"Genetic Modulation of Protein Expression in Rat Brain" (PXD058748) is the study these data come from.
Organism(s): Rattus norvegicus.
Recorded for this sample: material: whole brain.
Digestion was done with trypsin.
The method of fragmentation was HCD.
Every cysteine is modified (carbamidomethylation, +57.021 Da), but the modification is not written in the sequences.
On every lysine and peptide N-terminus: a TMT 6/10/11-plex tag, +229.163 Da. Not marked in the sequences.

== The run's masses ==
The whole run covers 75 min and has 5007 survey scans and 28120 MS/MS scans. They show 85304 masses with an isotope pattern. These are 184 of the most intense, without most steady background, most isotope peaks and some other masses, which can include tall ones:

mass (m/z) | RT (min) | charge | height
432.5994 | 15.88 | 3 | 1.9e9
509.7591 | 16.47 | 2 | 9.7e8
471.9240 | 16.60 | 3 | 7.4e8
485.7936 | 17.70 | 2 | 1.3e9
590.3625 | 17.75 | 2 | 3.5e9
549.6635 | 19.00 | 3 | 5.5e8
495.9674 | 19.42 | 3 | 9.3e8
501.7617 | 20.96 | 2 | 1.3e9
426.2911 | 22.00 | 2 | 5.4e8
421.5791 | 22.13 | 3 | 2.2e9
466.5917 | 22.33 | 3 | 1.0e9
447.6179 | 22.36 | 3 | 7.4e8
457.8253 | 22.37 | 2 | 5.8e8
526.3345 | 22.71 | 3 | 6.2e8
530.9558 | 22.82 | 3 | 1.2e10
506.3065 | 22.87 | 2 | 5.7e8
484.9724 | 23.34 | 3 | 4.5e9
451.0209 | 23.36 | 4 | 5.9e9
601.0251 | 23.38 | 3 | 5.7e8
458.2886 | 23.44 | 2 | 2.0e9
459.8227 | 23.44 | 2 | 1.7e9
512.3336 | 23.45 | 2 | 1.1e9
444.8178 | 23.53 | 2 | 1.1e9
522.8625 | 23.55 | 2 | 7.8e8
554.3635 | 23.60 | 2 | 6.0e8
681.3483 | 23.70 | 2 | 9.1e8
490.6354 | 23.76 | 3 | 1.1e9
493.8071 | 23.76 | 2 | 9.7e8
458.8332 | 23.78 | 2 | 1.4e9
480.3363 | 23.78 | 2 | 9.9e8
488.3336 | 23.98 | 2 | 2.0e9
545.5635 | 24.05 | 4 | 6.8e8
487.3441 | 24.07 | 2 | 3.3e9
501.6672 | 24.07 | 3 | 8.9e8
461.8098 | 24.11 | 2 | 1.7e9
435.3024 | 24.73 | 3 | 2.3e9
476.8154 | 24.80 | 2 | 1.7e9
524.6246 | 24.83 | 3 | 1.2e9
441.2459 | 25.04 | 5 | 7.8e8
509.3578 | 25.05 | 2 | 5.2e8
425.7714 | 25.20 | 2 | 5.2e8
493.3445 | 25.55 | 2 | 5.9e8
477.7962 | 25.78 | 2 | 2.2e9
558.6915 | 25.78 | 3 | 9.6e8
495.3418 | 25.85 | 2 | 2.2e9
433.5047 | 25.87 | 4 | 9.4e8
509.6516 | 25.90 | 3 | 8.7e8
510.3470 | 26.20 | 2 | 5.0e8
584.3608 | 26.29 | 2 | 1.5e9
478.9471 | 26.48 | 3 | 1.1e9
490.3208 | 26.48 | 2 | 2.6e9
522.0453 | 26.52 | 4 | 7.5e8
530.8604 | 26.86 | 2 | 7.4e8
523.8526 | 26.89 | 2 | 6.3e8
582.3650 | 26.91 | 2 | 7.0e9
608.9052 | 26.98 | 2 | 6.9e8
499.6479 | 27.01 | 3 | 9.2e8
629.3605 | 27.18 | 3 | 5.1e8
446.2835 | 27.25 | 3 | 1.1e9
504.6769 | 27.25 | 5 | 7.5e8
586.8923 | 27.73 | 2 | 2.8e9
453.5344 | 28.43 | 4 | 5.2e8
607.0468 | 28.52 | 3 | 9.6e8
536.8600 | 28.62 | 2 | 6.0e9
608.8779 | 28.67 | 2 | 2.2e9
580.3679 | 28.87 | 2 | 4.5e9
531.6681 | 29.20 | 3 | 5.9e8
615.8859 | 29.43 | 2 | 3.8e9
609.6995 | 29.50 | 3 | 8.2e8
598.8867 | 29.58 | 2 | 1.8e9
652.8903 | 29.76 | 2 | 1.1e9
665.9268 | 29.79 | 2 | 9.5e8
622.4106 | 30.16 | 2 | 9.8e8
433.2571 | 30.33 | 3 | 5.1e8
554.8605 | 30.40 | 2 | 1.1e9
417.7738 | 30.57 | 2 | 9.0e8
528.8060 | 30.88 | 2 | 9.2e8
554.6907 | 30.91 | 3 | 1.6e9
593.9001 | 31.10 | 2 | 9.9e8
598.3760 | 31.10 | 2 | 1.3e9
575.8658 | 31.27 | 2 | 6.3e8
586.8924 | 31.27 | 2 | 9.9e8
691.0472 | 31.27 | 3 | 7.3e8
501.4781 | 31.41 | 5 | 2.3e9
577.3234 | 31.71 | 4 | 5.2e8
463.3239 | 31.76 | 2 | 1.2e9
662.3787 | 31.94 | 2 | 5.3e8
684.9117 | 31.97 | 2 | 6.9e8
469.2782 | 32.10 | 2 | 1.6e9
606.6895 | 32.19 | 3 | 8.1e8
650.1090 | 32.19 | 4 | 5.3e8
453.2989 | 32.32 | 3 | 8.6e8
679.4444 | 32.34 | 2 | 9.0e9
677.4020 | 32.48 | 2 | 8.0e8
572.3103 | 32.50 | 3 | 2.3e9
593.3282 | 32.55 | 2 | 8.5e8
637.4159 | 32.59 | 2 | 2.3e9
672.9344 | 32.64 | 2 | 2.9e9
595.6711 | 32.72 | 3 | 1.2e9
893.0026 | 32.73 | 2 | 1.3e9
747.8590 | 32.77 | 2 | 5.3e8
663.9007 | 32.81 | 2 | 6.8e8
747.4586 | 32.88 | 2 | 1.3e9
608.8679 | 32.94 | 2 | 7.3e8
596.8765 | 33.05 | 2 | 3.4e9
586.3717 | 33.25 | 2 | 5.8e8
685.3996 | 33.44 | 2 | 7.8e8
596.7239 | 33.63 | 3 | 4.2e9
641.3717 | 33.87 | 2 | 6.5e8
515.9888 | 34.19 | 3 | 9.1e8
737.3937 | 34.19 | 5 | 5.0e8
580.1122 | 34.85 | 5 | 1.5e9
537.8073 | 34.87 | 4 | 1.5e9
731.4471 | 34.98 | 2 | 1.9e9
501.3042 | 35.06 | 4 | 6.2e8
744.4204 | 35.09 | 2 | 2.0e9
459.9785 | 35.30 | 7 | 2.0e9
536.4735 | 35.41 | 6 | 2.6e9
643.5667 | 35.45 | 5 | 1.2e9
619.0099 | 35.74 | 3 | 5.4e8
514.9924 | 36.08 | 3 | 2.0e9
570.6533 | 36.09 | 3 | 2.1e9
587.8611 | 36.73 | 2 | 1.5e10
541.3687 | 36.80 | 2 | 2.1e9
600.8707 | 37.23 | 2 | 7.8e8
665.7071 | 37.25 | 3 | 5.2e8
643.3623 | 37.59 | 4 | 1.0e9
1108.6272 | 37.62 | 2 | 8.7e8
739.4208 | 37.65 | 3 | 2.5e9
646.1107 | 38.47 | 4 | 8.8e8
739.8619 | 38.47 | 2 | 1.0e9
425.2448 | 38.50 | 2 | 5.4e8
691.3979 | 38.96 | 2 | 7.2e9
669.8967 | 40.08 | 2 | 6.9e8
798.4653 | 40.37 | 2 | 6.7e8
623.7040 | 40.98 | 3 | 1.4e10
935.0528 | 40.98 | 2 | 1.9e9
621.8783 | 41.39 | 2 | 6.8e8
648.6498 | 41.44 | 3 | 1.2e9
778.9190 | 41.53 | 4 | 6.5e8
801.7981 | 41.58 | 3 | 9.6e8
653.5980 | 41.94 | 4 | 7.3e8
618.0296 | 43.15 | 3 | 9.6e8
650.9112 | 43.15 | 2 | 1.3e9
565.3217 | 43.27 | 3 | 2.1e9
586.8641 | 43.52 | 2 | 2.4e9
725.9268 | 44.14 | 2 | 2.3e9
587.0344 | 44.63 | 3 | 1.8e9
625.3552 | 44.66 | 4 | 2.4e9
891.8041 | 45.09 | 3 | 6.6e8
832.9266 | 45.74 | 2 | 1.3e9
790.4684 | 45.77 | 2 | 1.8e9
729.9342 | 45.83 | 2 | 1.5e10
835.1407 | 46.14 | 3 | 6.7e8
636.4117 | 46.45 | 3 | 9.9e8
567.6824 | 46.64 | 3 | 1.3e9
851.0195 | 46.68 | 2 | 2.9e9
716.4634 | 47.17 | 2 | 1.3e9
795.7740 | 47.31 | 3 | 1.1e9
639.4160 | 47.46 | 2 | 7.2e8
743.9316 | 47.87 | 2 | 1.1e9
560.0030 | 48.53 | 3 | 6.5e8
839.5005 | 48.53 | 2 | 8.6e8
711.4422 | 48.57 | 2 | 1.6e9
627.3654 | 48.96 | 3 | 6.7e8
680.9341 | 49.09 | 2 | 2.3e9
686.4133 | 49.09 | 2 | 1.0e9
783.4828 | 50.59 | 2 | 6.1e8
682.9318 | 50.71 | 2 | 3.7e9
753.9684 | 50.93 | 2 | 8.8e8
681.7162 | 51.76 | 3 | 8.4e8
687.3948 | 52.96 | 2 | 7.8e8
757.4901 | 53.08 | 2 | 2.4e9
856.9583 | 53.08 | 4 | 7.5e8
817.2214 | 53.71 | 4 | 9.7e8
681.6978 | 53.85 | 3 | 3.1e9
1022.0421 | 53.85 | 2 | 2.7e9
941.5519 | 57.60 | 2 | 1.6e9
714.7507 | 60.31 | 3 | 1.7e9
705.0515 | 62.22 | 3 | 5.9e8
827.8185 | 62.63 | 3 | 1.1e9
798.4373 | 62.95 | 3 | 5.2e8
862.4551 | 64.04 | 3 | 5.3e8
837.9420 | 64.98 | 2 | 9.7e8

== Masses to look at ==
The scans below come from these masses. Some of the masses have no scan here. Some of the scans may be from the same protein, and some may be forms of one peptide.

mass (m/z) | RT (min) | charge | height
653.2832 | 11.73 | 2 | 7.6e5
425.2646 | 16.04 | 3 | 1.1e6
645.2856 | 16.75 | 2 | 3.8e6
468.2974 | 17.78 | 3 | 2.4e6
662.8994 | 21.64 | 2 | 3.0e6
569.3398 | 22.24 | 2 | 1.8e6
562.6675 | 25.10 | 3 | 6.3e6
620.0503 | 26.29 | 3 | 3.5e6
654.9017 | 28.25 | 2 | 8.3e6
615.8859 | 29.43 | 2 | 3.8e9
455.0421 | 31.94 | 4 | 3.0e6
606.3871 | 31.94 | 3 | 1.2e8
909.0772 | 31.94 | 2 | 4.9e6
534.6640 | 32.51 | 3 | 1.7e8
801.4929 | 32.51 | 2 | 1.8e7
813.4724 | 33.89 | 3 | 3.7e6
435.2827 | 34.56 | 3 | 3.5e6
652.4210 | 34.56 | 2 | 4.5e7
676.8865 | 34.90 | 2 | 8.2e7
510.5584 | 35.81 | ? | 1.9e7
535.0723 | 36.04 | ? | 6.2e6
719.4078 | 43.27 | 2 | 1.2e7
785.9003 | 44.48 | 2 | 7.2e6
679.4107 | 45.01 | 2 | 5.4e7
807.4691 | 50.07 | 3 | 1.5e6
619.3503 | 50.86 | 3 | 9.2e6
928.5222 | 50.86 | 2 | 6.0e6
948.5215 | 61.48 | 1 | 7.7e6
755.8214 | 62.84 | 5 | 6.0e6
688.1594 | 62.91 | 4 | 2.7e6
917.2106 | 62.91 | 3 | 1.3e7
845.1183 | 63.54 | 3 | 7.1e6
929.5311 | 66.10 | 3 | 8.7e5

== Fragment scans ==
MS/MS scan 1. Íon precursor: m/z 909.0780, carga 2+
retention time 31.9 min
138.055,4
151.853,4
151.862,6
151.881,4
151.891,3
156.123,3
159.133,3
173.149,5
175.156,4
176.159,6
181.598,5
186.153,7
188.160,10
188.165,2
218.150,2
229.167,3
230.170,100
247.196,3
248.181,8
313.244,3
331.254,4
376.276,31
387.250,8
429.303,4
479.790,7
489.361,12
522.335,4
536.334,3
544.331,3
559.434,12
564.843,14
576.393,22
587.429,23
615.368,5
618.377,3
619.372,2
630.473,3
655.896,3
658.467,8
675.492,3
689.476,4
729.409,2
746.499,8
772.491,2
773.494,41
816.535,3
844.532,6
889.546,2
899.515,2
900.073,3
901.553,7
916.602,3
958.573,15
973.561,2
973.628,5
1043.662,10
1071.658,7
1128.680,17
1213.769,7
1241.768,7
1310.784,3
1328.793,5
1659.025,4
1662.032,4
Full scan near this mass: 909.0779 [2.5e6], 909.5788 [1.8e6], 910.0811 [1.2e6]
Assignments: 376.276 -> y1 | 489.361 -> y2 | 576.393 -> y3 | 689.476 -> y4 | 746.499 -> y5 | 916.602 -> y7 | 973.628 -> y8 | 587.429 -> b1 | 658.467 -> b2 | 773.494 -> b3 | 844.532 -> b4 | 901.553 -> b5 | 958.573 -> b6 | 479.790 -> b6²⁺ | 1071.658 -> b7 | 536.334 -> b7²⁺ | 1128.680 -> b8 | 564.843 -> b8²⁺ | 1241.768 -> b9 | 1328.793 -> b10 | 1310.784 -> b10-H2O | 655.896 -> b10-H2O²⁺ | 559.434 -> a1 | 630.473 -> a2 | 816.535 -> a4 | 1043.662 -> a7 | 1213.769 -> a9 | 900.073 -> parent-H2O²⁺ | 230.170 -> whole tag
Proposed peptides:
  KADAGGLGISIK - 0.99

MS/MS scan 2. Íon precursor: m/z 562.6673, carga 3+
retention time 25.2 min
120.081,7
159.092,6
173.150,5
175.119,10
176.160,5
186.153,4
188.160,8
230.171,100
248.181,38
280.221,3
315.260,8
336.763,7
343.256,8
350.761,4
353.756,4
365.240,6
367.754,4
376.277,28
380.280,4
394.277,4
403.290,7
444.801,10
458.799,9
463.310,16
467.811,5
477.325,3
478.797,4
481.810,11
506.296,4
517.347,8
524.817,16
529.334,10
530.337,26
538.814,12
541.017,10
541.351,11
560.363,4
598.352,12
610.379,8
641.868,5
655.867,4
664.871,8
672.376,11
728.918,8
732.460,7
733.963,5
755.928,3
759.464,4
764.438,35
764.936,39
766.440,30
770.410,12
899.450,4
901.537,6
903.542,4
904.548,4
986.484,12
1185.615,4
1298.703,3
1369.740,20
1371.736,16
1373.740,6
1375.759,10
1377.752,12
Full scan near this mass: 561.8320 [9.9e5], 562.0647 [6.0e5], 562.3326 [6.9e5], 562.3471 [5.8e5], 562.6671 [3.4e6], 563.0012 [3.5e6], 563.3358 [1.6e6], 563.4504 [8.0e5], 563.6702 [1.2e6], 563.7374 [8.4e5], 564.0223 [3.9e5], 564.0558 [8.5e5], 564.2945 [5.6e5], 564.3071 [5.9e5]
Assignments: 376.277 -> y1 | 463.310 -> y2 | 610.379 -> y3 | 770.410 -> y4 | 899.450 -> y5 | 986.484 -> y6 | 672.376 -> y7²⁺ | 343.256 -> b1 | 350.761 -> b2²⁺ | 394.277 -> b3²⁺ | 458.799 -> b4²⁺ | 538.814 -> b5²⁺ | 655.867 -> b7²⁺ | 315.260 -> a1 | 120.081 -> imm. F | 230.171 -> whole tag
Proposed peptides:
  LKSECFSK - 0.99

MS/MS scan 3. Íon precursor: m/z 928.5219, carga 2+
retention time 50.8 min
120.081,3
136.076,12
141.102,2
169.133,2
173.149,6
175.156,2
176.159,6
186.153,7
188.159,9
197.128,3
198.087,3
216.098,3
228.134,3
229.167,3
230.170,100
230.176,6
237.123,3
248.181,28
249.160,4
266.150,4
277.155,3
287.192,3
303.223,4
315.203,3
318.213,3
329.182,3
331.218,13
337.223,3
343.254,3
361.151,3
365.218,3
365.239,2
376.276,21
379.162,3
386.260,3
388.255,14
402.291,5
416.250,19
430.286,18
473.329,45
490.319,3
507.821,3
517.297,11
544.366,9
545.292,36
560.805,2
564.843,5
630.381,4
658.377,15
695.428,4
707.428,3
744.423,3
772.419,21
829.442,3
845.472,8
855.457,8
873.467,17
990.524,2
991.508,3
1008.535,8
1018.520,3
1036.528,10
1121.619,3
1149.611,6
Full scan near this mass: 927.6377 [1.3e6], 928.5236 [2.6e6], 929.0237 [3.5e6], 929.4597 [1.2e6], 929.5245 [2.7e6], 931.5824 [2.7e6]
Assignments: 376.276 -> y1 | 473.329 -> y2 | 544.366 -> y3 | 707.428 -> y4 | 416.250 -> b1 | 545.292 -> b2 | 658.377 -> b3 | 772.419 -> b4 | 873.467 -> b5 | 1036.528 -> b6 | 1149.611 -> b7 | 855.457 -> b5-H2O | 1018.520 -> b6-H2O | 388.255 -> a1 | 517.297 -> a2 | 630.381 -> a3 | 744.423 -> a4 | 845.472 -> a5 | 1008.535 -> a6 | 1121.619 -> a7 | 198.087 -> int. NT-H2O | 216.098 -> int. NT | 228.134 -> int. LN | 249.160 -> int. YL-CO | 277.155 -> int. YL | 329.182 -> int. LNT | 361.151 -> int. NTY-H2O | 379.162 -> int. NTY | 136.076 -> imm. Y | 230.170 -> whole tag
Proposed peptides:
  WELNTYLYAPK - 0.99

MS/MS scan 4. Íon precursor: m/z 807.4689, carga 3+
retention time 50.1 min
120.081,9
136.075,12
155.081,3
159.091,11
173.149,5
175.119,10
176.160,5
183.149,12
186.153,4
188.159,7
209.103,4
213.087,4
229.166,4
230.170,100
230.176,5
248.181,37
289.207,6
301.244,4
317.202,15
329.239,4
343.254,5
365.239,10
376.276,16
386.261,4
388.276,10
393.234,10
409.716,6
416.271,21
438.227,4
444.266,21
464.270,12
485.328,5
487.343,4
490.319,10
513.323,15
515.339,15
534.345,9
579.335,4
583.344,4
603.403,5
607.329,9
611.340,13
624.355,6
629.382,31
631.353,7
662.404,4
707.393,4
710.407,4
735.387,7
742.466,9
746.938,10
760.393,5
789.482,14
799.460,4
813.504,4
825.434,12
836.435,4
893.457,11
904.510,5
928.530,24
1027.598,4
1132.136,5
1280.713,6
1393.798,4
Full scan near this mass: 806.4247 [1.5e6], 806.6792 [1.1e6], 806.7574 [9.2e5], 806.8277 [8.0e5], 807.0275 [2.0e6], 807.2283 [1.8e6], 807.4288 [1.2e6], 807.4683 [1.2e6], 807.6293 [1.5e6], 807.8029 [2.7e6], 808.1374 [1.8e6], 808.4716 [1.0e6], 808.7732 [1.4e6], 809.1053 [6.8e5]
Assignments: 175.119 -> y1 | 631.353 -> y5 | 760.393 -> y6 | 1280.713 -> y8 | 1393.798 -> y9 | 746.938 -> y10²⁺ | 317.202 -> b1 | 416.271 -> b2 | 515.339 -> b3 | 629.382 -> b4 | 742.466 -> b5 | 813.504 -> b6 | 928.530 -> b7 | 1027.598 -> b8 | 289.207 -> a1 | 388.276 -> a2 | 487.343 -> a3 | 136.075 -> imm. Y | 230.170 -> whole tag
Proposed peptides:
  SVVNLADVIYKEQLNTR - 0.99

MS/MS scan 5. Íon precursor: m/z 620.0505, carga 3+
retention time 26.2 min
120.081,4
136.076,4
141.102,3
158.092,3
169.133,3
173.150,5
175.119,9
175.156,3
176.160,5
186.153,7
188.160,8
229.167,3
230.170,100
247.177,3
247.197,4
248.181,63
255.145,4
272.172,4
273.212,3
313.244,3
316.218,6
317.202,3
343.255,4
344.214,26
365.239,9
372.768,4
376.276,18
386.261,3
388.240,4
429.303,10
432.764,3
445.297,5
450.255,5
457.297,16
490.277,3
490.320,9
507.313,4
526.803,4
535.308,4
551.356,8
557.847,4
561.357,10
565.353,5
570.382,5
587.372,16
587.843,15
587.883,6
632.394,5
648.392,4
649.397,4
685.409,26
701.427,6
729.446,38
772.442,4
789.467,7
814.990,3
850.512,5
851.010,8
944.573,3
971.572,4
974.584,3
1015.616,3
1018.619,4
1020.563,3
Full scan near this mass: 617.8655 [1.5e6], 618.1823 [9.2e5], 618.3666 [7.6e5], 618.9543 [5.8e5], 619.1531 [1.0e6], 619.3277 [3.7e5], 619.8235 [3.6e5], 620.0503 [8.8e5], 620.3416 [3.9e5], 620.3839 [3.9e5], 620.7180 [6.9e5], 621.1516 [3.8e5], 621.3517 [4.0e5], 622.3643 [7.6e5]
Assignments: 376.276 -> y1 | 490.320 -> y2 | 561.357 -> y3 | 632.394 -> y4 | 729.446 -> y5 | 587.372 -> y7²⁺ | 701.427 -> y9²⁺ | 344.214 -> b1 | 457.297 -> b2 | 570.382 -> b3 | 685.409 -> b4 | 772.442 -> b5 | 565.353 -> b6²⁺ | 649.397 -> b8²⁺ | 316.218 -> a1 | 429.303 -> a2 | 230.170 -> whole tag
Proposed peptides:
  NILDSKPAANK - 0.99

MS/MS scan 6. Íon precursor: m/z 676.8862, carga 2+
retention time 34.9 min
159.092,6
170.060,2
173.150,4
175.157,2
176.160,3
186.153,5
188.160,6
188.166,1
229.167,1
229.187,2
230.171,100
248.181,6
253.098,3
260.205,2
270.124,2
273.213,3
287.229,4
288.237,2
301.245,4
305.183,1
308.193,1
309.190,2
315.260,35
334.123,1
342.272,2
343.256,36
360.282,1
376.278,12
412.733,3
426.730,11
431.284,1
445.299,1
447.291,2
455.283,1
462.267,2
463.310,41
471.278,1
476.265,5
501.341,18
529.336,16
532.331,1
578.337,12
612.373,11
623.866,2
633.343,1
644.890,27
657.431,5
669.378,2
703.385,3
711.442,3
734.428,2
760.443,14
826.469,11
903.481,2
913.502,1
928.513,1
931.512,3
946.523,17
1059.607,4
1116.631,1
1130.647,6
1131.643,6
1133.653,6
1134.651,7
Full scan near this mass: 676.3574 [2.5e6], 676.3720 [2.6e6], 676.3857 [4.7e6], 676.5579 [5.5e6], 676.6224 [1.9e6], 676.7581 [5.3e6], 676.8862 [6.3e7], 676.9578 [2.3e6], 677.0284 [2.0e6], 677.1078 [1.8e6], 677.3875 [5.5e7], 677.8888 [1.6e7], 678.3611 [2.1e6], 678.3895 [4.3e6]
Assignments: 376.278 -> y1 | 463.310 -> y2 | 578.337 -> y3 | 343.256 -> b1 | 529.336 -> b2 | 445.299 -> y2-H2O | 760.443 -> y5-CH4SO | 946.523 -> y6-CH4SO | 612.373 -> b3-CH4SO | 711.442 -> b4-CH4SO | 826.469 -> b5-CH4SO | 913.502 -> b6-CH4SO | 315.260 -> a1 | 501.341 -> a2 | 644.890 -> parent-CH4SO²⁺ | 159.092 -> imm. W | 230.171 -> whole tag
Proposed peptides:
  IWM[Oxidation]VDSK - 0.95

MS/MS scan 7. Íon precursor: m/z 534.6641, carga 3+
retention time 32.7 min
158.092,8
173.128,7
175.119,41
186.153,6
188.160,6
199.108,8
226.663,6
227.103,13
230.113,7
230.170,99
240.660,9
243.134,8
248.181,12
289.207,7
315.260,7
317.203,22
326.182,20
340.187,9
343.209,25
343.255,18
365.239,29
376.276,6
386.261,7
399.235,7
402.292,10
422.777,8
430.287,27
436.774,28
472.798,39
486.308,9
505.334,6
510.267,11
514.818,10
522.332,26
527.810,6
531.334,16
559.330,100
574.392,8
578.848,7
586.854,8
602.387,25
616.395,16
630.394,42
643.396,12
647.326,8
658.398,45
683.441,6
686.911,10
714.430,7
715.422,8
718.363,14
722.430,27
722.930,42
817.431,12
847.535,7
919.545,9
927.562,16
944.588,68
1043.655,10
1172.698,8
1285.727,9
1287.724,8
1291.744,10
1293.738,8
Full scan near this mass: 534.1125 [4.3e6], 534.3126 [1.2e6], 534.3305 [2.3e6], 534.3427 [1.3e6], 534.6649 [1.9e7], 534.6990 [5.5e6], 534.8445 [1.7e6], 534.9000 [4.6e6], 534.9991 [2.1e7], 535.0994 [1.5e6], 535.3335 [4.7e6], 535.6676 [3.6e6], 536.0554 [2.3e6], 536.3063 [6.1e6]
Assignments: 175.119 -> y1 | 343.209 -> y3 | 847.535 -> y5 | 944.588 -> y6 | 472.798 -> y6²⁺ | 1043.655 -> y7 | 522.332 -> y7²⁺ | 1172.698 -> y8 | 586.854 -> y8²⁺ | 643.396 -> y9²⁺ | 317.203 -> b1 | 430.287 -> b2 | 559.330 -> b3 | 658.398 -> b4 | 630.394 -> b7²⁺ | 714.430 -> b9²⁺ | 158.092 -> y1-NH3 | 326.182 -> y3-NH3 | 683.441 -> y4-NH3 | 927.562 -> y6-NH3 | 289.207 -> a1 | 402.292 -> a2 | 531.334 -> a3 | 243.134 -> int. IE | 505.334 -> int. FK | 602.387 -> int. PFK | 230.170 -> whole tag
Proposed peptides:
  SIEVPFKPAR - 0.99

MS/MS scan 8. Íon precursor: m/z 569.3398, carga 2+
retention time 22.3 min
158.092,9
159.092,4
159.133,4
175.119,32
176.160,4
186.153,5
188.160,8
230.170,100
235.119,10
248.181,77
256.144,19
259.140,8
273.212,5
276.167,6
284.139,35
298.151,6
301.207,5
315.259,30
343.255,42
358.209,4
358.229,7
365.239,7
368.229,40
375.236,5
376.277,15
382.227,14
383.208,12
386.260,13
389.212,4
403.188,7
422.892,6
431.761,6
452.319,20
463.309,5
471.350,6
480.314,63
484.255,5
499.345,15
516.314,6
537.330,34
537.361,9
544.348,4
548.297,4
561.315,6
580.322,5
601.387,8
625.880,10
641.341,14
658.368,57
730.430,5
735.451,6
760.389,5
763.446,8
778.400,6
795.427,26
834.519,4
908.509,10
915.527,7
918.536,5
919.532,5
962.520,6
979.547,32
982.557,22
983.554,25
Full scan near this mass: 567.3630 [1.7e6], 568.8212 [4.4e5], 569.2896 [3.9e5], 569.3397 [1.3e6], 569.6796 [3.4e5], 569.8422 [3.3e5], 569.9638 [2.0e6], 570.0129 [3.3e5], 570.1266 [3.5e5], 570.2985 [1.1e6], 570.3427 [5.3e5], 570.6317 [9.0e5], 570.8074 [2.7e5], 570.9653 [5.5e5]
Assignments: 175.119 -> y1 | 276.167 -> y2 | 375.236 -> y3 | 561.315 -> y4 | 658.368 -> y5 | 795.427 -> y6 | 343.255 -> b1 | 480.314 -> b2 | 763.446 -> b4 | 382.227 -> b4²⁺ | 431.761 -> b5²⁺ | 158.092 -> y1-NH3 | 259.140 -> y2-NH3 | 358.209 -> y3-NH3 | 641.341 -> y5-NH3 | 778.400 -> y6-NH3 | 389.212 -> y6-H2O²⁺ | 315.259 -> a1 | 452.319 -> a2 | 735.451 -> a4 | 383.208 -> int. PWV | 484.255 -> int. PWVT | 159.092 -> imm. W | 230.170 -> whole tag
Proposed peptides:
  LHPWVTR - 0.99

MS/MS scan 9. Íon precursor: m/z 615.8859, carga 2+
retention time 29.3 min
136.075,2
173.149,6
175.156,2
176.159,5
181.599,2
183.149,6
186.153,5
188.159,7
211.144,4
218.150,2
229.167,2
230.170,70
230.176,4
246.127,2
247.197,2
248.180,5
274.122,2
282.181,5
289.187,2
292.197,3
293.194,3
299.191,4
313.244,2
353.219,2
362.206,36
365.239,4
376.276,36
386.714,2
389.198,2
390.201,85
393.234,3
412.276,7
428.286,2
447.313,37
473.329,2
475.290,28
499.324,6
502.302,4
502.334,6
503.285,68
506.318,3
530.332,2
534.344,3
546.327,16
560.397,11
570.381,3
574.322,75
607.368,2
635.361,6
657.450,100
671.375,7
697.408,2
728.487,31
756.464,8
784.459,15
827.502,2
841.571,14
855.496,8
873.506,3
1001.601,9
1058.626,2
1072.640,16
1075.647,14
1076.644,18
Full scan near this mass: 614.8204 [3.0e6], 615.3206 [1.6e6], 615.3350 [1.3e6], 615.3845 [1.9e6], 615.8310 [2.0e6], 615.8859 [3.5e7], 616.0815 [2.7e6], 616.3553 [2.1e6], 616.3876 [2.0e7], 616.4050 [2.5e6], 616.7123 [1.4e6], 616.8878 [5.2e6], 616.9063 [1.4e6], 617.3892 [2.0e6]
Assignments: 376.276 -> y1 | 473.329 -> y2 | 657.450 -> y4 | 728.487 -> y5 | 841.571 -> y6 | 390.201 -> b1 | 503.285 -> b2 | 574.322 -> b3 | 855.496 -> b6 | 362.206 -> a1 | 475.290 -> a2 | 546.327 -> a3 | 827.502 -> a6 | 607.368 -> parent-NH3²⁺ | 183.149 -> int. LP-CO | 211.144 -> int. LP | 282.181 -> int. ALP | 353.219 -> int. AALP | 230.170 -> whole tag
Proposed peptides:
  CLAALPK - 0.75

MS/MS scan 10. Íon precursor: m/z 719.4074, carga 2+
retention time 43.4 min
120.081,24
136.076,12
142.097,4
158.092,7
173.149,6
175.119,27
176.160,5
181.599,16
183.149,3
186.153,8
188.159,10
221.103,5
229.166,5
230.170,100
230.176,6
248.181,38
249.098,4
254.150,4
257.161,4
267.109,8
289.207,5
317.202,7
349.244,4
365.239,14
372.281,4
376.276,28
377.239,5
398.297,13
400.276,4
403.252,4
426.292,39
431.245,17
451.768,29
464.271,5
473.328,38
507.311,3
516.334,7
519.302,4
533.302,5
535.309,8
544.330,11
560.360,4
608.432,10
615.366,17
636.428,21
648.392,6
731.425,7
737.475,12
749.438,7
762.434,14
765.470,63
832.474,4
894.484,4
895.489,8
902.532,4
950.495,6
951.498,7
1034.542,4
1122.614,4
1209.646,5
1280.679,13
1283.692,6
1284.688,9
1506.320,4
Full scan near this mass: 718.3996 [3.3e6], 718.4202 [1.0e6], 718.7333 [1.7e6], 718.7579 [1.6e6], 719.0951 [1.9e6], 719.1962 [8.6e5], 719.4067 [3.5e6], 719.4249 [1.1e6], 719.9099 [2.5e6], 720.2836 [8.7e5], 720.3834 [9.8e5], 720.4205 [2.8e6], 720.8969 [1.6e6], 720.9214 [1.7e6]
Assignments: 175.119 -> y1 | 894.484 -> y8 | 317.202 -> b1 | 431.245 -> b2 | 544.330 -> b3 | 615.366 -> b4 | 762.434 -> b5 | 950.495 -> b7 | 158.092 -> y1-NH3 | 257.161 -> y2-NH3 | 289.207 -> a1 | 403.252 -> a2 | 516.334 -> a3 | 120.081 -> imm. F | 230.170 -> whole tag | 951.498 -> b7 isotope
Proposed peptides:
  SNIAFMGTLVR - 0.90

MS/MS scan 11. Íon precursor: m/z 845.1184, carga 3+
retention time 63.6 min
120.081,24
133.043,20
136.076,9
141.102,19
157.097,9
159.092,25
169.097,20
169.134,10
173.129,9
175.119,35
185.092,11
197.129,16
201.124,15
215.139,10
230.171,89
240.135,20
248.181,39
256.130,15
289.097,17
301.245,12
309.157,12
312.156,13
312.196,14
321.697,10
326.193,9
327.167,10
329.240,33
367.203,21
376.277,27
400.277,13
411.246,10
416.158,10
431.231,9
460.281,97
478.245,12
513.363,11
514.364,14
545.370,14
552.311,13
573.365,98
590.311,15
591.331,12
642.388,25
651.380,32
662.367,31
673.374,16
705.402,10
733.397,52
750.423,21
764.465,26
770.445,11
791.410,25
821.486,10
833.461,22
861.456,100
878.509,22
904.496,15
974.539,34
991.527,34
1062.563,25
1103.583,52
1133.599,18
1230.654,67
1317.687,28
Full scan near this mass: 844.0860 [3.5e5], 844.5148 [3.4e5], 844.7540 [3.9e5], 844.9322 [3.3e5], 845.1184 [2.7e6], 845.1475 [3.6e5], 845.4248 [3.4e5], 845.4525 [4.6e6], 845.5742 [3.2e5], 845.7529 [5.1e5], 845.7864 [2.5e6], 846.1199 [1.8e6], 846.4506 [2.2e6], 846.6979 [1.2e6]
Assignments: 175.119 -> y1 | 478.245 -> y4 | 591.331 -> y5 | 662.367 -> y6 | 791.410 -> y7 | 904.496 -> y8 | 991.527 -> y9 | 1062.563 -> y10 | 1133.599 -> y11 | 1230.654 -> y12 | 1317.687 -> y13 | 329.240 -> b1 | 460.281 -> b2 | 573.365 -> b3 | 733.397 -> b4 | 861.456 -> b5 | 974.539 -> b6 | 1103.583 -> b7 | 301.245 -> a1 | 545.370 -> a3 | 705.402 -> a4 | 833.461 -> a5 | 141.102 -> int. PA-CO | 157.097 -> int. SP-CO | 169.097 -> int. PA | 173.129 -> int. IS-CO | 185.092 -> int. SP | 197.129 -> int. LT-H2O | 201.124 -> int. IS | 215.139 -> int. LT | 240.135 -> int. PAA | 256.130 -> int. SPA | 289.097 -> int. CQ | 327.167 -> int. SPAA | 133.043 -> imm. C(cam) | 230.171 -> whole tag
Proposed peptides:
  VMICQLEISPAASLEALTMAR - 0.99

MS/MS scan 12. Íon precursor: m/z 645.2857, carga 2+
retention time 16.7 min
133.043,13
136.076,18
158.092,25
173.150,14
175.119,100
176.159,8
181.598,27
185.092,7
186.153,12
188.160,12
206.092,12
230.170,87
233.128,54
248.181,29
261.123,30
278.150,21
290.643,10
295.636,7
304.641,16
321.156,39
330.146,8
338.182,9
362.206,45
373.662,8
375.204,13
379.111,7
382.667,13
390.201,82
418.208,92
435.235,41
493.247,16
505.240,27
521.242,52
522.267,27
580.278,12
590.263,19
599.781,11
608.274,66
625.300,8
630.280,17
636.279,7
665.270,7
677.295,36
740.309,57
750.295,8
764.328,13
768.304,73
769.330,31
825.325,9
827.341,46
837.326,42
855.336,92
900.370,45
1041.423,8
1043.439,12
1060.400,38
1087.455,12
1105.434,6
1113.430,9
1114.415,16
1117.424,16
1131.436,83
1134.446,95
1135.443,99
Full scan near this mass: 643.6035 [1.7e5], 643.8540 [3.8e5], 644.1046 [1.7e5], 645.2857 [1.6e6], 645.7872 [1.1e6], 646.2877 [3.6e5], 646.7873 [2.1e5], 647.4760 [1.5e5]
Assignments: 175.119 -> y1 | 338.182 -> y2 | 435.235 -> y3 | 522.267 -> y4 | 769.330 -> y6 | 900.370 -> y7 | 390.201 -> b1 | 521.242 -> b2 | 608.274 -> b3 | 768.304 -> b4 | 855.336 -> b5 | 158.092 -> y1-NH3 | 321.156 -> y2-NH3 | 418.208 -> y3-NH3 | 505.240 -> y4-NH3 | 665.270 -> y5-NH3 | 590.263 -> b3-H2O | 750.295 -> b4-H2O | 837.326 -> b5-H2O | 362.206 -> a1 | 493.247 -> a2 | 580.278 -> a3 | 740.309 -> a4 | 827.341 -> a5 | 636.279 -> parent-H2O²⁺ | 185.092 -> int. SP | 233.128 -> int. PY-CO | 261.123 -> int. PY | 379.111 -> int. MSC | 133.043 -> imm. C(cam) | 136.076 -> imm. Y | 230.170 -> whole tag
Proposed peptides:
  CMSCSPYR - 0.99

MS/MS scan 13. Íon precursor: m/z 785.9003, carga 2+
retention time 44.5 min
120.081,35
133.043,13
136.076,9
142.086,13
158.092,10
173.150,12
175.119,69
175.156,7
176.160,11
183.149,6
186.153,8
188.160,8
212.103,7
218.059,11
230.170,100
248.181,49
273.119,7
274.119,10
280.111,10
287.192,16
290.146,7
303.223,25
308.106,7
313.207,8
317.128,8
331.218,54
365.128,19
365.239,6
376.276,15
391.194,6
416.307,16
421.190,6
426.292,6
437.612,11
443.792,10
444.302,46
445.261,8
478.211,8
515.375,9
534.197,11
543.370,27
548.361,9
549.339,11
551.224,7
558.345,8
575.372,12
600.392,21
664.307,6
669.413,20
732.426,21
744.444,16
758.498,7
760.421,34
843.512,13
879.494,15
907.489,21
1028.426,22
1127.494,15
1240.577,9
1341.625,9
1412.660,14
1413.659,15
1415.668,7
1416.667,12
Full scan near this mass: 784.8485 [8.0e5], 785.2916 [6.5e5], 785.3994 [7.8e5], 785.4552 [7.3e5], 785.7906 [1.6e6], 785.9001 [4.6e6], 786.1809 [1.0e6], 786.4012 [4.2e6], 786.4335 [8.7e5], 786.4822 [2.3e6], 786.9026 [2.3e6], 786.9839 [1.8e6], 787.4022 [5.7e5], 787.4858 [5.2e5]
Assignments: 175.119 -> y1 | 290.146 -> y2 | 391.194 -> y3 | 551.224 -> y4 | 664.307 -> y5 | 1028.426 -> y8 | 1127.494 -> y9 | 1240.577 -> y10 | 331.218 -> b1 | 444.302 -> b2 | 543.370 -> b3 | 600.392 -> b4 | 760.421 -> b5 | 907.489 -> b6 | 158.092 -> y1-NH3 | 273.119 -> y2-NH3 | 534.197 -> y4-NH3 | 426.292 -> b2-H2O | 303.223 -> a1 | 416.307 -> a2 | 515.375 -> a3 | 732.426 -> a5 | 879.494 -> a6 | 218.059 -> int. GC | 280.111 -> int. CF-CO | 308.106 -> int. CF | 317.128 -> int. VGC | 365.128 -> int. GCF | 421.190 -> int. CFL | 478.211 -> int. GCFL | 120.081 -> imm. F | 133.043 -> imm. C(cam) | 230.170 -> whole tag
Proposed peptides:
  TLVGCFLCTDR - 0.99

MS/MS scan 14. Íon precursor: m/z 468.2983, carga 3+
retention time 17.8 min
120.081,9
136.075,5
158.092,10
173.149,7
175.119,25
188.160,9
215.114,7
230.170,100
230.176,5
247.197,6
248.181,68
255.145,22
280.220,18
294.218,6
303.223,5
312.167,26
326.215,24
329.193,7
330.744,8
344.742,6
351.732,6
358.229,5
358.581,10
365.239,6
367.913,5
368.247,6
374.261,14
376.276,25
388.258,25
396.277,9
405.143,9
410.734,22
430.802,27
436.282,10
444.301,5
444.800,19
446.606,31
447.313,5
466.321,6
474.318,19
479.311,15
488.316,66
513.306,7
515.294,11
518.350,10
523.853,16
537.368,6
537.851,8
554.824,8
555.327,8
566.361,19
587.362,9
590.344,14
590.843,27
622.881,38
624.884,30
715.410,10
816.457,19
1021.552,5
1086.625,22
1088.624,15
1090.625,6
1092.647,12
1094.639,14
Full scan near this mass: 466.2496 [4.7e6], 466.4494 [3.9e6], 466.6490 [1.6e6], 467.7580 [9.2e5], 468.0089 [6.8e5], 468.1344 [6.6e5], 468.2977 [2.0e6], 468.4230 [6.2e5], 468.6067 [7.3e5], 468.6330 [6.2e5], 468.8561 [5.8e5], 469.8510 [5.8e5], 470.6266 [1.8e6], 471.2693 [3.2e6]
Assignments: 175.119 -> y1 | 329.193 -> y3 | 515.294 -> y5 | 715.410 -> y7 | 816.457 -> y8 | 294.218 -> b1²⁺ | 344.742 -> b2²⁺ | 388.258 -> b3²⁺ | 444.800 -> b4²⁺ | 488.316 -> b5²⁺ | 537.851 -> b6²⁺ | 566.361 -> b7²⁺ | 158.092 -> y1-NH3 | 255.145 -> y2-NH3 | 312.167 -> y3-NH3 | 436.282 -> b4-NH3²⁺ | 479.311 -> b5-H2O²⁺ | 230.170 -> whole tag
Proposed peptides:
  KTSLSVGPR - 0.99

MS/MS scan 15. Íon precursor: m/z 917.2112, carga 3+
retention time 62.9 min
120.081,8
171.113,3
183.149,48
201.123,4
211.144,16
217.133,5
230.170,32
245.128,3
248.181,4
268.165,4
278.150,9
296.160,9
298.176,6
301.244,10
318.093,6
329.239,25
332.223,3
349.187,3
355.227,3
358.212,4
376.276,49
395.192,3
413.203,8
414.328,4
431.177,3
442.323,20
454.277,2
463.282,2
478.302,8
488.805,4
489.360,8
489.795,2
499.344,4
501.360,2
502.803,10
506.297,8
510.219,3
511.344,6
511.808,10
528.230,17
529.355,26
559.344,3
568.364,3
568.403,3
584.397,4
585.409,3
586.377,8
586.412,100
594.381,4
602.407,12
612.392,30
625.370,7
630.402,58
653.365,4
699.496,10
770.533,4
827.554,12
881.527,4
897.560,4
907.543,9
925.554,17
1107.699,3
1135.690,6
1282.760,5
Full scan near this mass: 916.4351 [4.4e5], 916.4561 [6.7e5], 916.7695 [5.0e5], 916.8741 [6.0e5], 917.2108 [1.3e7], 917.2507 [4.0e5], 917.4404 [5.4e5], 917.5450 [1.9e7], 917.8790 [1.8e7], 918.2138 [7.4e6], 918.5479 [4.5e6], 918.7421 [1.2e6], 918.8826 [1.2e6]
Assignments: 376.276 -> y1 | 489.360 -> y2 | 586.412 -> y3 | 699.496 -> y4 | 770.533 -> y5 | 827.554 -> y6 | 329.239 -> b1 | 442.323 -> b2 | 529.355 -> b3 | 630.402 -> b4 | 925.554 -> b7 | 1135.690 -> b9 | 1282.760 -> b10 | 568.403 -> y3-H2O | 511.344 -> b3-H2O | 612.392 -> b4-H2O | 907.543 -> b7-H2O | 301.244 -> a1 | 414.328 -> a2 | 501.360 -> a3 | 602.407 -> a4 | 897.560 -> a7 | 1107.699 -> a9 | 171.113 -> int. IG | 183.149 -> int. PI-CO | 201.123 -> int. IS | 211.144 -> int. PI | 217.133 -> int. FP-CO | 245.128 -> int. FP | 278.150 -> int. TPP-H2O | 296.160 -> int. TPP | 298.176 -> int. PIS | 318.093 -> int. SDD | 358.212 -> int. PIF | 413.203 -> int. PISD | 431.177 -> int. ISDD | 506.297 -> int. PPTPI | 528.230 -> int. PISDD | 653.365 -> int. PPTPIF | 120.081 -> imm. F | 230.170 -> whole tag
Proposed peptides:
  VISTPPTPIFPISDDIGAIPIK - 0.99

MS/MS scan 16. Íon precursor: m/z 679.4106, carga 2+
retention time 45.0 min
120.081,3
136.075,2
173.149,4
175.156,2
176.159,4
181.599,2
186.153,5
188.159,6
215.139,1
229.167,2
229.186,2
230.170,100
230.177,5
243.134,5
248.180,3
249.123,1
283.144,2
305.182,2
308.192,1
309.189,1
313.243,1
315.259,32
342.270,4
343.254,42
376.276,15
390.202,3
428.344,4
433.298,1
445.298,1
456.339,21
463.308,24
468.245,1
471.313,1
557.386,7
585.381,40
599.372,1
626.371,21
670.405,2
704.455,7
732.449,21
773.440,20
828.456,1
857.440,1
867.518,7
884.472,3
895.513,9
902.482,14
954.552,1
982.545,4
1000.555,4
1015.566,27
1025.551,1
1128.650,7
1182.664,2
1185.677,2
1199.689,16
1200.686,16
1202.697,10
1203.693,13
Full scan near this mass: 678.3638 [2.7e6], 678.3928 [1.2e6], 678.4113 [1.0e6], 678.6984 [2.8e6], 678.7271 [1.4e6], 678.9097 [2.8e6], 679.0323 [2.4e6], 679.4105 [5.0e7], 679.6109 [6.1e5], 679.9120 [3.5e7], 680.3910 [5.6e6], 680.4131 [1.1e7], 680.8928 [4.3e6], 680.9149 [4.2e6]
Assignments: 376.276 -> y1 | 463.308 -> y2 | 626.371 -> y3 | 773.440 -> y4 | 902.482 -> y5 | 1015.566 -> y6 | 343.254 -> b1 | 456.339 -> b2 | 585.381 -> b3 | 732.449 -> b4 | 895.513 -> b5 | 982.545 -> b6 | 445.298 -> y2-H2O | 884.472 -> y5-H2O | 315.259 -> a1 | 428.344 -> a2 | 557.386 -> a3 | 704.455 -> a4 | 867.518 -> a5 | 954.552 -> a6 | 670.405 -> parent-H2O²⁺ | 215.139 -> int. LE-CO | 243.134 -> int. LE | 390.202 -> int. LEF | 120.081 -> imm. F | 136.075 -> imm. Y | 230.170 -> whole tag
Proposed peptides:
  ILEFYSK - 0.99

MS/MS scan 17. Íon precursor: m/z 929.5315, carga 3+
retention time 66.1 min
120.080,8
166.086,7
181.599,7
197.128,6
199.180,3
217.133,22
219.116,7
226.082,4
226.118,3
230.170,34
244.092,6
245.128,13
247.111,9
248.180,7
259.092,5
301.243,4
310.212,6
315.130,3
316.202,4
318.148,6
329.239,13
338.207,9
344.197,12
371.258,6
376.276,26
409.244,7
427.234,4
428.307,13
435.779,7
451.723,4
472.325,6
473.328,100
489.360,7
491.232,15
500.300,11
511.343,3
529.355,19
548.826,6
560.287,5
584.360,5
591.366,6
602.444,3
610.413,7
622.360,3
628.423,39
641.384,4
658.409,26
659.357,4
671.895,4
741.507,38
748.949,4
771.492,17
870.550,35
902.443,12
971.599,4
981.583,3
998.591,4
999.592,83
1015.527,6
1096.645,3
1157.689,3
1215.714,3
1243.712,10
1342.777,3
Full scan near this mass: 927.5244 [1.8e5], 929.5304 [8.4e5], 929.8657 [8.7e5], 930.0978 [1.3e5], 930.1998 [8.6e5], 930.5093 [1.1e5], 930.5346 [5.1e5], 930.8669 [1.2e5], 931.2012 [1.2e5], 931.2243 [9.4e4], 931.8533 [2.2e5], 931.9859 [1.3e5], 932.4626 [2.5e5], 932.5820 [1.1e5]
Assignments: 376.276 -> y1 | 473.328 -> y2 | 658.409 -> y4 | 771.492 -> y5 | 329.239 -> b1 | 428.307 -> b2 | 529.355 -> b3 | 628.423 -> b4 | 741.507 -> b5 | 870.550 -> b6 | 999.592 -> b7 | 1096.645 -> b8 | 1243.712 -> b9 | 1342.777 -> b10 | 584.360 -> y3-NH3 | 641.384 -> y4-NH3 | 511.343 -> b3-H2O | 610.413 -> b4-H2O | 981.583 -> b7-H2O | 301.243 -> a1 | 971.599 -> a7 | 1215.714 -> a9 | 217.133 -> int. PF-CO | 219.116 -> int. VM[Oxidation]-CO | 226.082 -> int. EN-H2O | 226.118 -> int. QP | 244.092 -> int. EN | 245.128 -> int. PF | 247.111 -> int. VM[Oxidation] | 259.092 -> int. EE | 315.130 -> int. AEN | 318.148 -> int. M[Oxidation]VA | 344.197 -> int. PFV | 491.232 -> int. PFVM[Oxidation] | 120.080 -> imm. F | 230.170 -> whole tag
Proposed peptides:
  VVTVLEEPFVM[Oxidation]VAENILGQPK - 0.99

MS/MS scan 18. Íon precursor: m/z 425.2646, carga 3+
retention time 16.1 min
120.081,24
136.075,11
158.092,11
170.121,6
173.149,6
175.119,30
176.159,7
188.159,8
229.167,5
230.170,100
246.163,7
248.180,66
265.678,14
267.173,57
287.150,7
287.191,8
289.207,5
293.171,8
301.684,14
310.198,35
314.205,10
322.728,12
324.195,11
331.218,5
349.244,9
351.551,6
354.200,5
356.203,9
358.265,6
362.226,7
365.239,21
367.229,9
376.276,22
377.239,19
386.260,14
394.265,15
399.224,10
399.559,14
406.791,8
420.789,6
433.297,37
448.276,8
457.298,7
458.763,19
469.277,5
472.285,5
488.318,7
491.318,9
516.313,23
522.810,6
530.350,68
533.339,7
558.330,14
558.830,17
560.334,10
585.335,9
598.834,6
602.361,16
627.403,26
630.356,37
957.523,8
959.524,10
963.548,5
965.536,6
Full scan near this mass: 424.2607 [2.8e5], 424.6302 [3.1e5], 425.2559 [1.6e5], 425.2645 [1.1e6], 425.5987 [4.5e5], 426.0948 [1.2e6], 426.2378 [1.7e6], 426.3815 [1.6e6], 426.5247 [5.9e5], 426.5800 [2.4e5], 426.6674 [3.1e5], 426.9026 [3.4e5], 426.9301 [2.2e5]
Assignments: 376.276 -> y1 | 433.297 -> y2 | 530.350 -> y3 | 265.678 -> y3²⁺ | 627.403 -> y4 | 314.205 -> y4²⁺ | 377.239 -> b1 | 533.339 -> b2 | 267.173 -> b2²⁺ | 324.195 -> b3²⁺ | 358.265 -> y1-H2O | 516.313 -> b2-NH3 | 630.356 -> b3-NH3 | 349.244 -> a1 | 120.081 -> imm. F | 230.170 -> whole tag
Proposed peptides:
  FRNPPGK - 0.99

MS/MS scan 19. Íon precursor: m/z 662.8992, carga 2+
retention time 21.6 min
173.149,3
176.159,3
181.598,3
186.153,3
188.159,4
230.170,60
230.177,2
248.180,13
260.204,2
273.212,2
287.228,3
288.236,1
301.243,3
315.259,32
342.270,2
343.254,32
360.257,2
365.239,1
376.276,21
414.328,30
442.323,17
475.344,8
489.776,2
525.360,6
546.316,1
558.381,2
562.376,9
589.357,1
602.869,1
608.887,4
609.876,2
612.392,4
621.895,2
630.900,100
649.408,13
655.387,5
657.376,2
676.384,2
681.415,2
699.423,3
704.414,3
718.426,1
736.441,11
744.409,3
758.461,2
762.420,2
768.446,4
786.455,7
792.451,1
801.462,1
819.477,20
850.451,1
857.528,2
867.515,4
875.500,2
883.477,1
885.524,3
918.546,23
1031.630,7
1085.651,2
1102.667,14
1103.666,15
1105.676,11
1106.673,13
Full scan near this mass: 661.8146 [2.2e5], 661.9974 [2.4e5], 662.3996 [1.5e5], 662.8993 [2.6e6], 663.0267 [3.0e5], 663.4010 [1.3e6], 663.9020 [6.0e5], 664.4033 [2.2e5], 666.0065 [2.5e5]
Assignments: 376.276 -> y1 | 475.344 -> y2 | 562.376 -> y3 | 649.408 -> y4 | 736.441 -> y5 | 883.477 -> y6 | 343.254 -> b1 | 442.323 -> b2 | 589.357 -> b3 | 676.384 -> b4 | 850.451 -> b6 | 718.426 -> y5-H2O | 819.477 -> y6-CH4SO | 918.546 -> y7-CH4SO | 525.360 -> b3-CH4SO | 612.392 -> b4-CH4SO | 699.423 -> b5-CH4SO | 786.455 -> b6-CH4SO | 885.524 -> b7-CH4SO | 315.259 -> a1 | 414.328 -> a2 | 630.900 -> parent-CH4SO²⁺ | 230.170 -> whole tag
Proposed peptides:
  IVM[Oxidation]SSSVK - 0.99

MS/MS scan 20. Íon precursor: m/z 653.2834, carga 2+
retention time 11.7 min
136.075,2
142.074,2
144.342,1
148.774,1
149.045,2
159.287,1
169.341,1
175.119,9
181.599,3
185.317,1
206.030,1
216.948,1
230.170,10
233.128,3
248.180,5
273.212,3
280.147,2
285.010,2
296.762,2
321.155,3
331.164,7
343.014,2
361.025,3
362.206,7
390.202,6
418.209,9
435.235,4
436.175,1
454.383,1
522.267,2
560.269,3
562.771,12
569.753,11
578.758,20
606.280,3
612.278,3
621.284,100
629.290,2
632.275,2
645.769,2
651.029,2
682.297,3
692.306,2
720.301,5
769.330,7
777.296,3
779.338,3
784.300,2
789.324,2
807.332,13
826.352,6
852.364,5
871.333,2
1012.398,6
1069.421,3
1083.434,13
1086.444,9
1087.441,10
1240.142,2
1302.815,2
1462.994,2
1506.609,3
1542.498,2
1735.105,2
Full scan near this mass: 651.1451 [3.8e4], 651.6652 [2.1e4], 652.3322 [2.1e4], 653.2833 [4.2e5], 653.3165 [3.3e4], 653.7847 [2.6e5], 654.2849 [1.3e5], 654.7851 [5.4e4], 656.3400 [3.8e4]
Relative to scan 12, this peptide measures about 16.00 Da heavier. Recurring here: that scan's b1, y1, y3, y4 and y6. Moved by the same mass: that scan's b4 to 784.300, b5 to 871.333.
Assignments: 175.119 -> y1 | 435.235 -> y3 | 522.267 -> y4 | 682.297 -> y5 | 769.330 -> y6 | 390.202 -> b1 | 784.300 -> b4 | 871.333 -> b5 | 321.155 -> y2-NH3 | 418.209 -> y3-NH3 | 852.364 -> y7-CH4SO | 560.269 -> b3-CH4SO | 720.301 -> b4-CH4SO | 807.332 -> b5-CH4SO | 362.206 -> a1 | 621.284 -> parent-CH4SO²⁺ | 136.075 -> imm. Y | 230.170 -> whole tag
Proposed peptides:
  CM[Oxidation]SCSPYR - 0.99

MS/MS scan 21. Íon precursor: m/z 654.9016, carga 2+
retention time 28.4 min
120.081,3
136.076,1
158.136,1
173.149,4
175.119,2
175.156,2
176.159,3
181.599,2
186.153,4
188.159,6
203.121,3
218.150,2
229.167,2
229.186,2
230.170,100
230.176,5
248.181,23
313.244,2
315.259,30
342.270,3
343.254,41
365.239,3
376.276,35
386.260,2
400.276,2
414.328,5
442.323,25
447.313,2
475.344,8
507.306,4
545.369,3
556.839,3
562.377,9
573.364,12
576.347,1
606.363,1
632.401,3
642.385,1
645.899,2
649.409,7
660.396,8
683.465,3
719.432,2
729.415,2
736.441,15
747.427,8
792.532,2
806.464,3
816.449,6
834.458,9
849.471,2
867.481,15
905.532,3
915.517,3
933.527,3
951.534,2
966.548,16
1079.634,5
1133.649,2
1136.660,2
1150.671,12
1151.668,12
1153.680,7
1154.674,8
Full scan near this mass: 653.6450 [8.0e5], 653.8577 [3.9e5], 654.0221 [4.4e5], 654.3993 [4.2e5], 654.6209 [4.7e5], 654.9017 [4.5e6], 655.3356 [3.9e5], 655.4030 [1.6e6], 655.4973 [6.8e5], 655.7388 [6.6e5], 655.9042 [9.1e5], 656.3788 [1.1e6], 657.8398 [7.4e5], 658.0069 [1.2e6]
Compared with scan 19, this peptide measures about 16.00 Da lighter. Recurring here: that scan's b1, b2, y1, y2, y3, y4 and y5. Moved by the same mass: scan 19's b3 to 573.364, b4 to 660.396, b6 to 834.458, y6 to 867.481.
Assignments: 376.276 -> y1 | 475.344 -> y2 | 562.377 -> y3 | 649.409 -> y4 | 736.441 -> y5 | 867.481 -> y6 | 966.548 -> y7 | 343.254 -> b1 | 442.323 -> b2 | 573.364 -> b3 | 660.396 -> b4 | 747.427 -> b5 | 834.458 -> b6 | 933.527 -> b7 | 849.471 -> y6-H2O | 642.385 -> b4-H2O | 729.415 -> b5-H2O | 816.449 -> b6-H2O | 915.517 -> b7-H2O | 315.259 -> a1 | 414.328 -> a2 | 545.369 -> a3 | 632.401 -> a4 | 719.432 -> a5 | 806.464 -> a6 | 905.532 -> a7 | 645.899 -> parent-H2O²⁺ | 230.170 -> whole tag
Proposed peptides:
  IVMSSSVK - 0.99

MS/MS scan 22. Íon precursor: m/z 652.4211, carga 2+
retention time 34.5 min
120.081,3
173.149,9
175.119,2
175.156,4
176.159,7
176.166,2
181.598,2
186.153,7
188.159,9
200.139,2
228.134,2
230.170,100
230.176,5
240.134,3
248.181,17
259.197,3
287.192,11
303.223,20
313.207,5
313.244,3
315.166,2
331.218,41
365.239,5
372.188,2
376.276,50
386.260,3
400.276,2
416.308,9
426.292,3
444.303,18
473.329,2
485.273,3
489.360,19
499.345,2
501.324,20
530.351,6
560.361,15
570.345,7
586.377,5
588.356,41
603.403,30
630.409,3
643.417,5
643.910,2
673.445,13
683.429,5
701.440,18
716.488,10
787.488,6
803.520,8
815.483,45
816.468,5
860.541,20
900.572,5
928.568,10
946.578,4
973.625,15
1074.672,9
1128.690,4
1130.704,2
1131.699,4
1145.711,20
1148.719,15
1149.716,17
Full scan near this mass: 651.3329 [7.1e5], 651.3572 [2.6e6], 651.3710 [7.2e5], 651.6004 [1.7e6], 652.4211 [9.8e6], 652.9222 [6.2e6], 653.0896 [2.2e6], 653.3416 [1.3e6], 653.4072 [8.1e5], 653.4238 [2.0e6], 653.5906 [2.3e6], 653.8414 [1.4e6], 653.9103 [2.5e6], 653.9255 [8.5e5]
Assignments: 376.276 -> y1 | 489.360 -> y2 | 603.403 -> y3 | 716.488 -> y4 | 803.520 -> y5 | 860.541 -> y6 | 973.625 -> y7 | 331.218 -> b1 | 444.303 -> b2 | 501.324 -> b3 | 588.356 -> b4 | 701.440 -> b5 | 815.483 -> b6 | 928.568 -> b7 | 586.377 -> y3-NH3 | 426.292 -> b2-H2O | 570.345 -> b4-H2O | 683.429 -> b5-H2O | 303.223 -> a1 | 416.308 -> a2 | 473.329 -> a3 | 560.361 -> a4 | 673.445 -> a5 | 787.488 -> a6 | 900.572 -> a7 | 643.417 -> parent-H2O²⁺ | 643.910 -> parent-NH3²⁺ | 200.139 -> int. IN-CO | 228.134 -> int. IN | 315.166 -> int. SIN | 372.188 -> int. GSIN | 230.170 -> whole tag
Proposed peptides:
  TLGSINIK - 0.99

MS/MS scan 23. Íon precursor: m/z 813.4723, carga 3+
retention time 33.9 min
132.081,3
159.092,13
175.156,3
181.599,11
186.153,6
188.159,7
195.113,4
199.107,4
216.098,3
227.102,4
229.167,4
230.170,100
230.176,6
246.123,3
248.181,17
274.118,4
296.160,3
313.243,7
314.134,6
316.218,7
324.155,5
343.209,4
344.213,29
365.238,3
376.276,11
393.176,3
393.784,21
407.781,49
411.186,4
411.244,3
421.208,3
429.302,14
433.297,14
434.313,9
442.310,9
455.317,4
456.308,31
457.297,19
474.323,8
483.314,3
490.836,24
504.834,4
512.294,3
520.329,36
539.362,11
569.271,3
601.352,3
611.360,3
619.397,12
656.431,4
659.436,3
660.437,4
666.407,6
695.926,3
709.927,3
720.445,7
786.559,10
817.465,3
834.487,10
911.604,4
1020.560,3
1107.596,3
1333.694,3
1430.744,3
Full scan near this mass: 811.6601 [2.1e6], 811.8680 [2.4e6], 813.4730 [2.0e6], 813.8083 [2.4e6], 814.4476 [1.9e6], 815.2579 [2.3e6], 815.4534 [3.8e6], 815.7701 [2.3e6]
Assignments: 376.276 -> y1 | 433.297 -> y2 | 520.329 -> y3 | 619.397 -> y4 | 720.445 -> y5 | 834.487 -> y6 | 1020.560 -> y7 | 1107.596 -> y8 | 1333.694 -> y10 | 1430.744 -> y11 | 344.213 -> b1 | 457.297 -> b2 | 407.781 -> b3²⁺ | 911.604 -> b4 | 456.308 -> b4²⁺ | 504.834 -> b5²⁺ | 666.407 -> b8²⁺ | 709.927 -> b9²⁺ | 817.465 -> y6-NH3 | 316.218 -> a1 | 429.302 -> a2 | 786.559 -> a3 | 195.113 -> int. PP | 199.107 -> int. PE-CO | 216.098 -> int. NT | 227.102 -> int. PE | 246.123 -> int. SW-CO | 274.118 -> int. SW | 314.134 -> int. PES | 324.155 -> int. PPE | 411.186 -> int. PPES | 421.208 -> int. PPPE | 455.317 -> int. KP | 159.092 -> imm. W | 230.170 -> whole tag
Proposed peptides:
  NLKPPPPESWNTVSGK - 0.99

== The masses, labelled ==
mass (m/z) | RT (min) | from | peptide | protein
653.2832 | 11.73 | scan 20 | CM[Oxidation]SCSPYR | Ptprz1
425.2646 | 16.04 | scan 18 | FRNPPGK | Tmem30a
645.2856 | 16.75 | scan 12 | CMSCSPYR | Ptprz1
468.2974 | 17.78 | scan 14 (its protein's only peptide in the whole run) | KTSLSVGPR | Trip4 (rests on one peptide)
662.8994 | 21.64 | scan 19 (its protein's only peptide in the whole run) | IVM[Oxidation]SSSVK | Slco1c1 (rests on one peptide)
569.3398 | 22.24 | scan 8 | LHPWVTR | Camkk2
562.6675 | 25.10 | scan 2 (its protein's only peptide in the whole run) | LKSECFSK | Atrn (rests on one peptide)
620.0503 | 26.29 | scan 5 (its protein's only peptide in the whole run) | NILDSKPAANK | Coro1c (rests on one peptide)
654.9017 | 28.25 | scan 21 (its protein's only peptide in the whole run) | IVMSSSVK | Slco1c1 (rests on one peptide)
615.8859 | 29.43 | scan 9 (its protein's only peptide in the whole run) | CLAALPK (uncertain) | Svil, if the peptide is right (rests on one peptide)
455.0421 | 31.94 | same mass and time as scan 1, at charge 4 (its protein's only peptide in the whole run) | KADAGGLGISIK | Snta1 (rests on one peptide)
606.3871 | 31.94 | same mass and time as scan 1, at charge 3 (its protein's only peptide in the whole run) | KADAGGLGISIK | Snta1 (rests on one peptide)
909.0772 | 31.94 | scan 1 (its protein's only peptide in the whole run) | KADAGGLGISIK | Snta1 (rests on one peptide)
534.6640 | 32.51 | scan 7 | SIEVPFKPAR | Aco1
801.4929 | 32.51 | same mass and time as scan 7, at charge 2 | SIEVPFKPAR | Aco1
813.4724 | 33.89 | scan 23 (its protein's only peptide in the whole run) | NLKPPPPESWNTVSGK | Otud4 (rests on one peptide)
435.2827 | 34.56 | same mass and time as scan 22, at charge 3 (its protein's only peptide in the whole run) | TLGSINIK | Mcat (rests on one peptide)
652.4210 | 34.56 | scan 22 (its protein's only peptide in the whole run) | TLGSINIK | Mcat (rests on one peptide)
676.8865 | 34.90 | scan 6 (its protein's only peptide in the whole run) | IWM[Oxidation]VDSK | Me3 (rests on one peptide)
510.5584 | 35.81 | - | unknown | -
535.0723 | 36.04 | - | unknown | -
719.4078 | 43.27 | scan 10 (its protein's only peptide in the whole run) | SNIAFMGTLVR | Atp2c1 (rests on one peptide)
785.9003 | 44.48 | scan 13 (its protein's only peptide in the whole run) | TLVGCFLCTDR | Naa38 (rests on one peptide)
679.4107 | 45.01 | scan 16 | ILEFYSK | Oga
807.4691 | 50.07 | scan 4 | SVVNLADVIYKEQLNTR | Adam11
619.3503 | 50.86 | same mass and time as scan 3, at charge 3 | WELNTYLYAPK | Oga
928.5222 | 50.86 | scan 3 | WELNTYLYAPK | Oga
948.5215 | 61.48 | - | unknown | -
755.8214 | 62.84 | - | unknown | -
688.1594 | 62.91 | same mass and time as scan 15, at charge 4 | VISTPPTPIFPISDDIGAIPIK | Ptprz1
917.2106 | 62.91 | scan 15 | VISTPPTPIFPISDDIGAIPIK | Ptprz1
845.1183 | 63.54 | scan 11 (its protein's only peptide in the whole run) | VMICQLEISPAASLEALTMAR | Rbks (rests on one peptide)
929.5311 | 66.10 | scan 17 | VVTVLEEPFVM[Oxidation]VAENILGQPK | Grid1

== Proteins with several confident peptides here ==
- Scans 3 and 16: 2 peptides of Protein O-GlcNAcase (Oga, Q8VIJ5). These scans cover residues 88-98 and 887-893 of its 916 residues.
- Scans 12, 15 and 20: 2 peptides of Receptor-type tyrosine-protein phosphatase zeta (Ptprz1, Q62656). These scans cover residues 1448-1455 and 1682-1703 of its 2316 residues.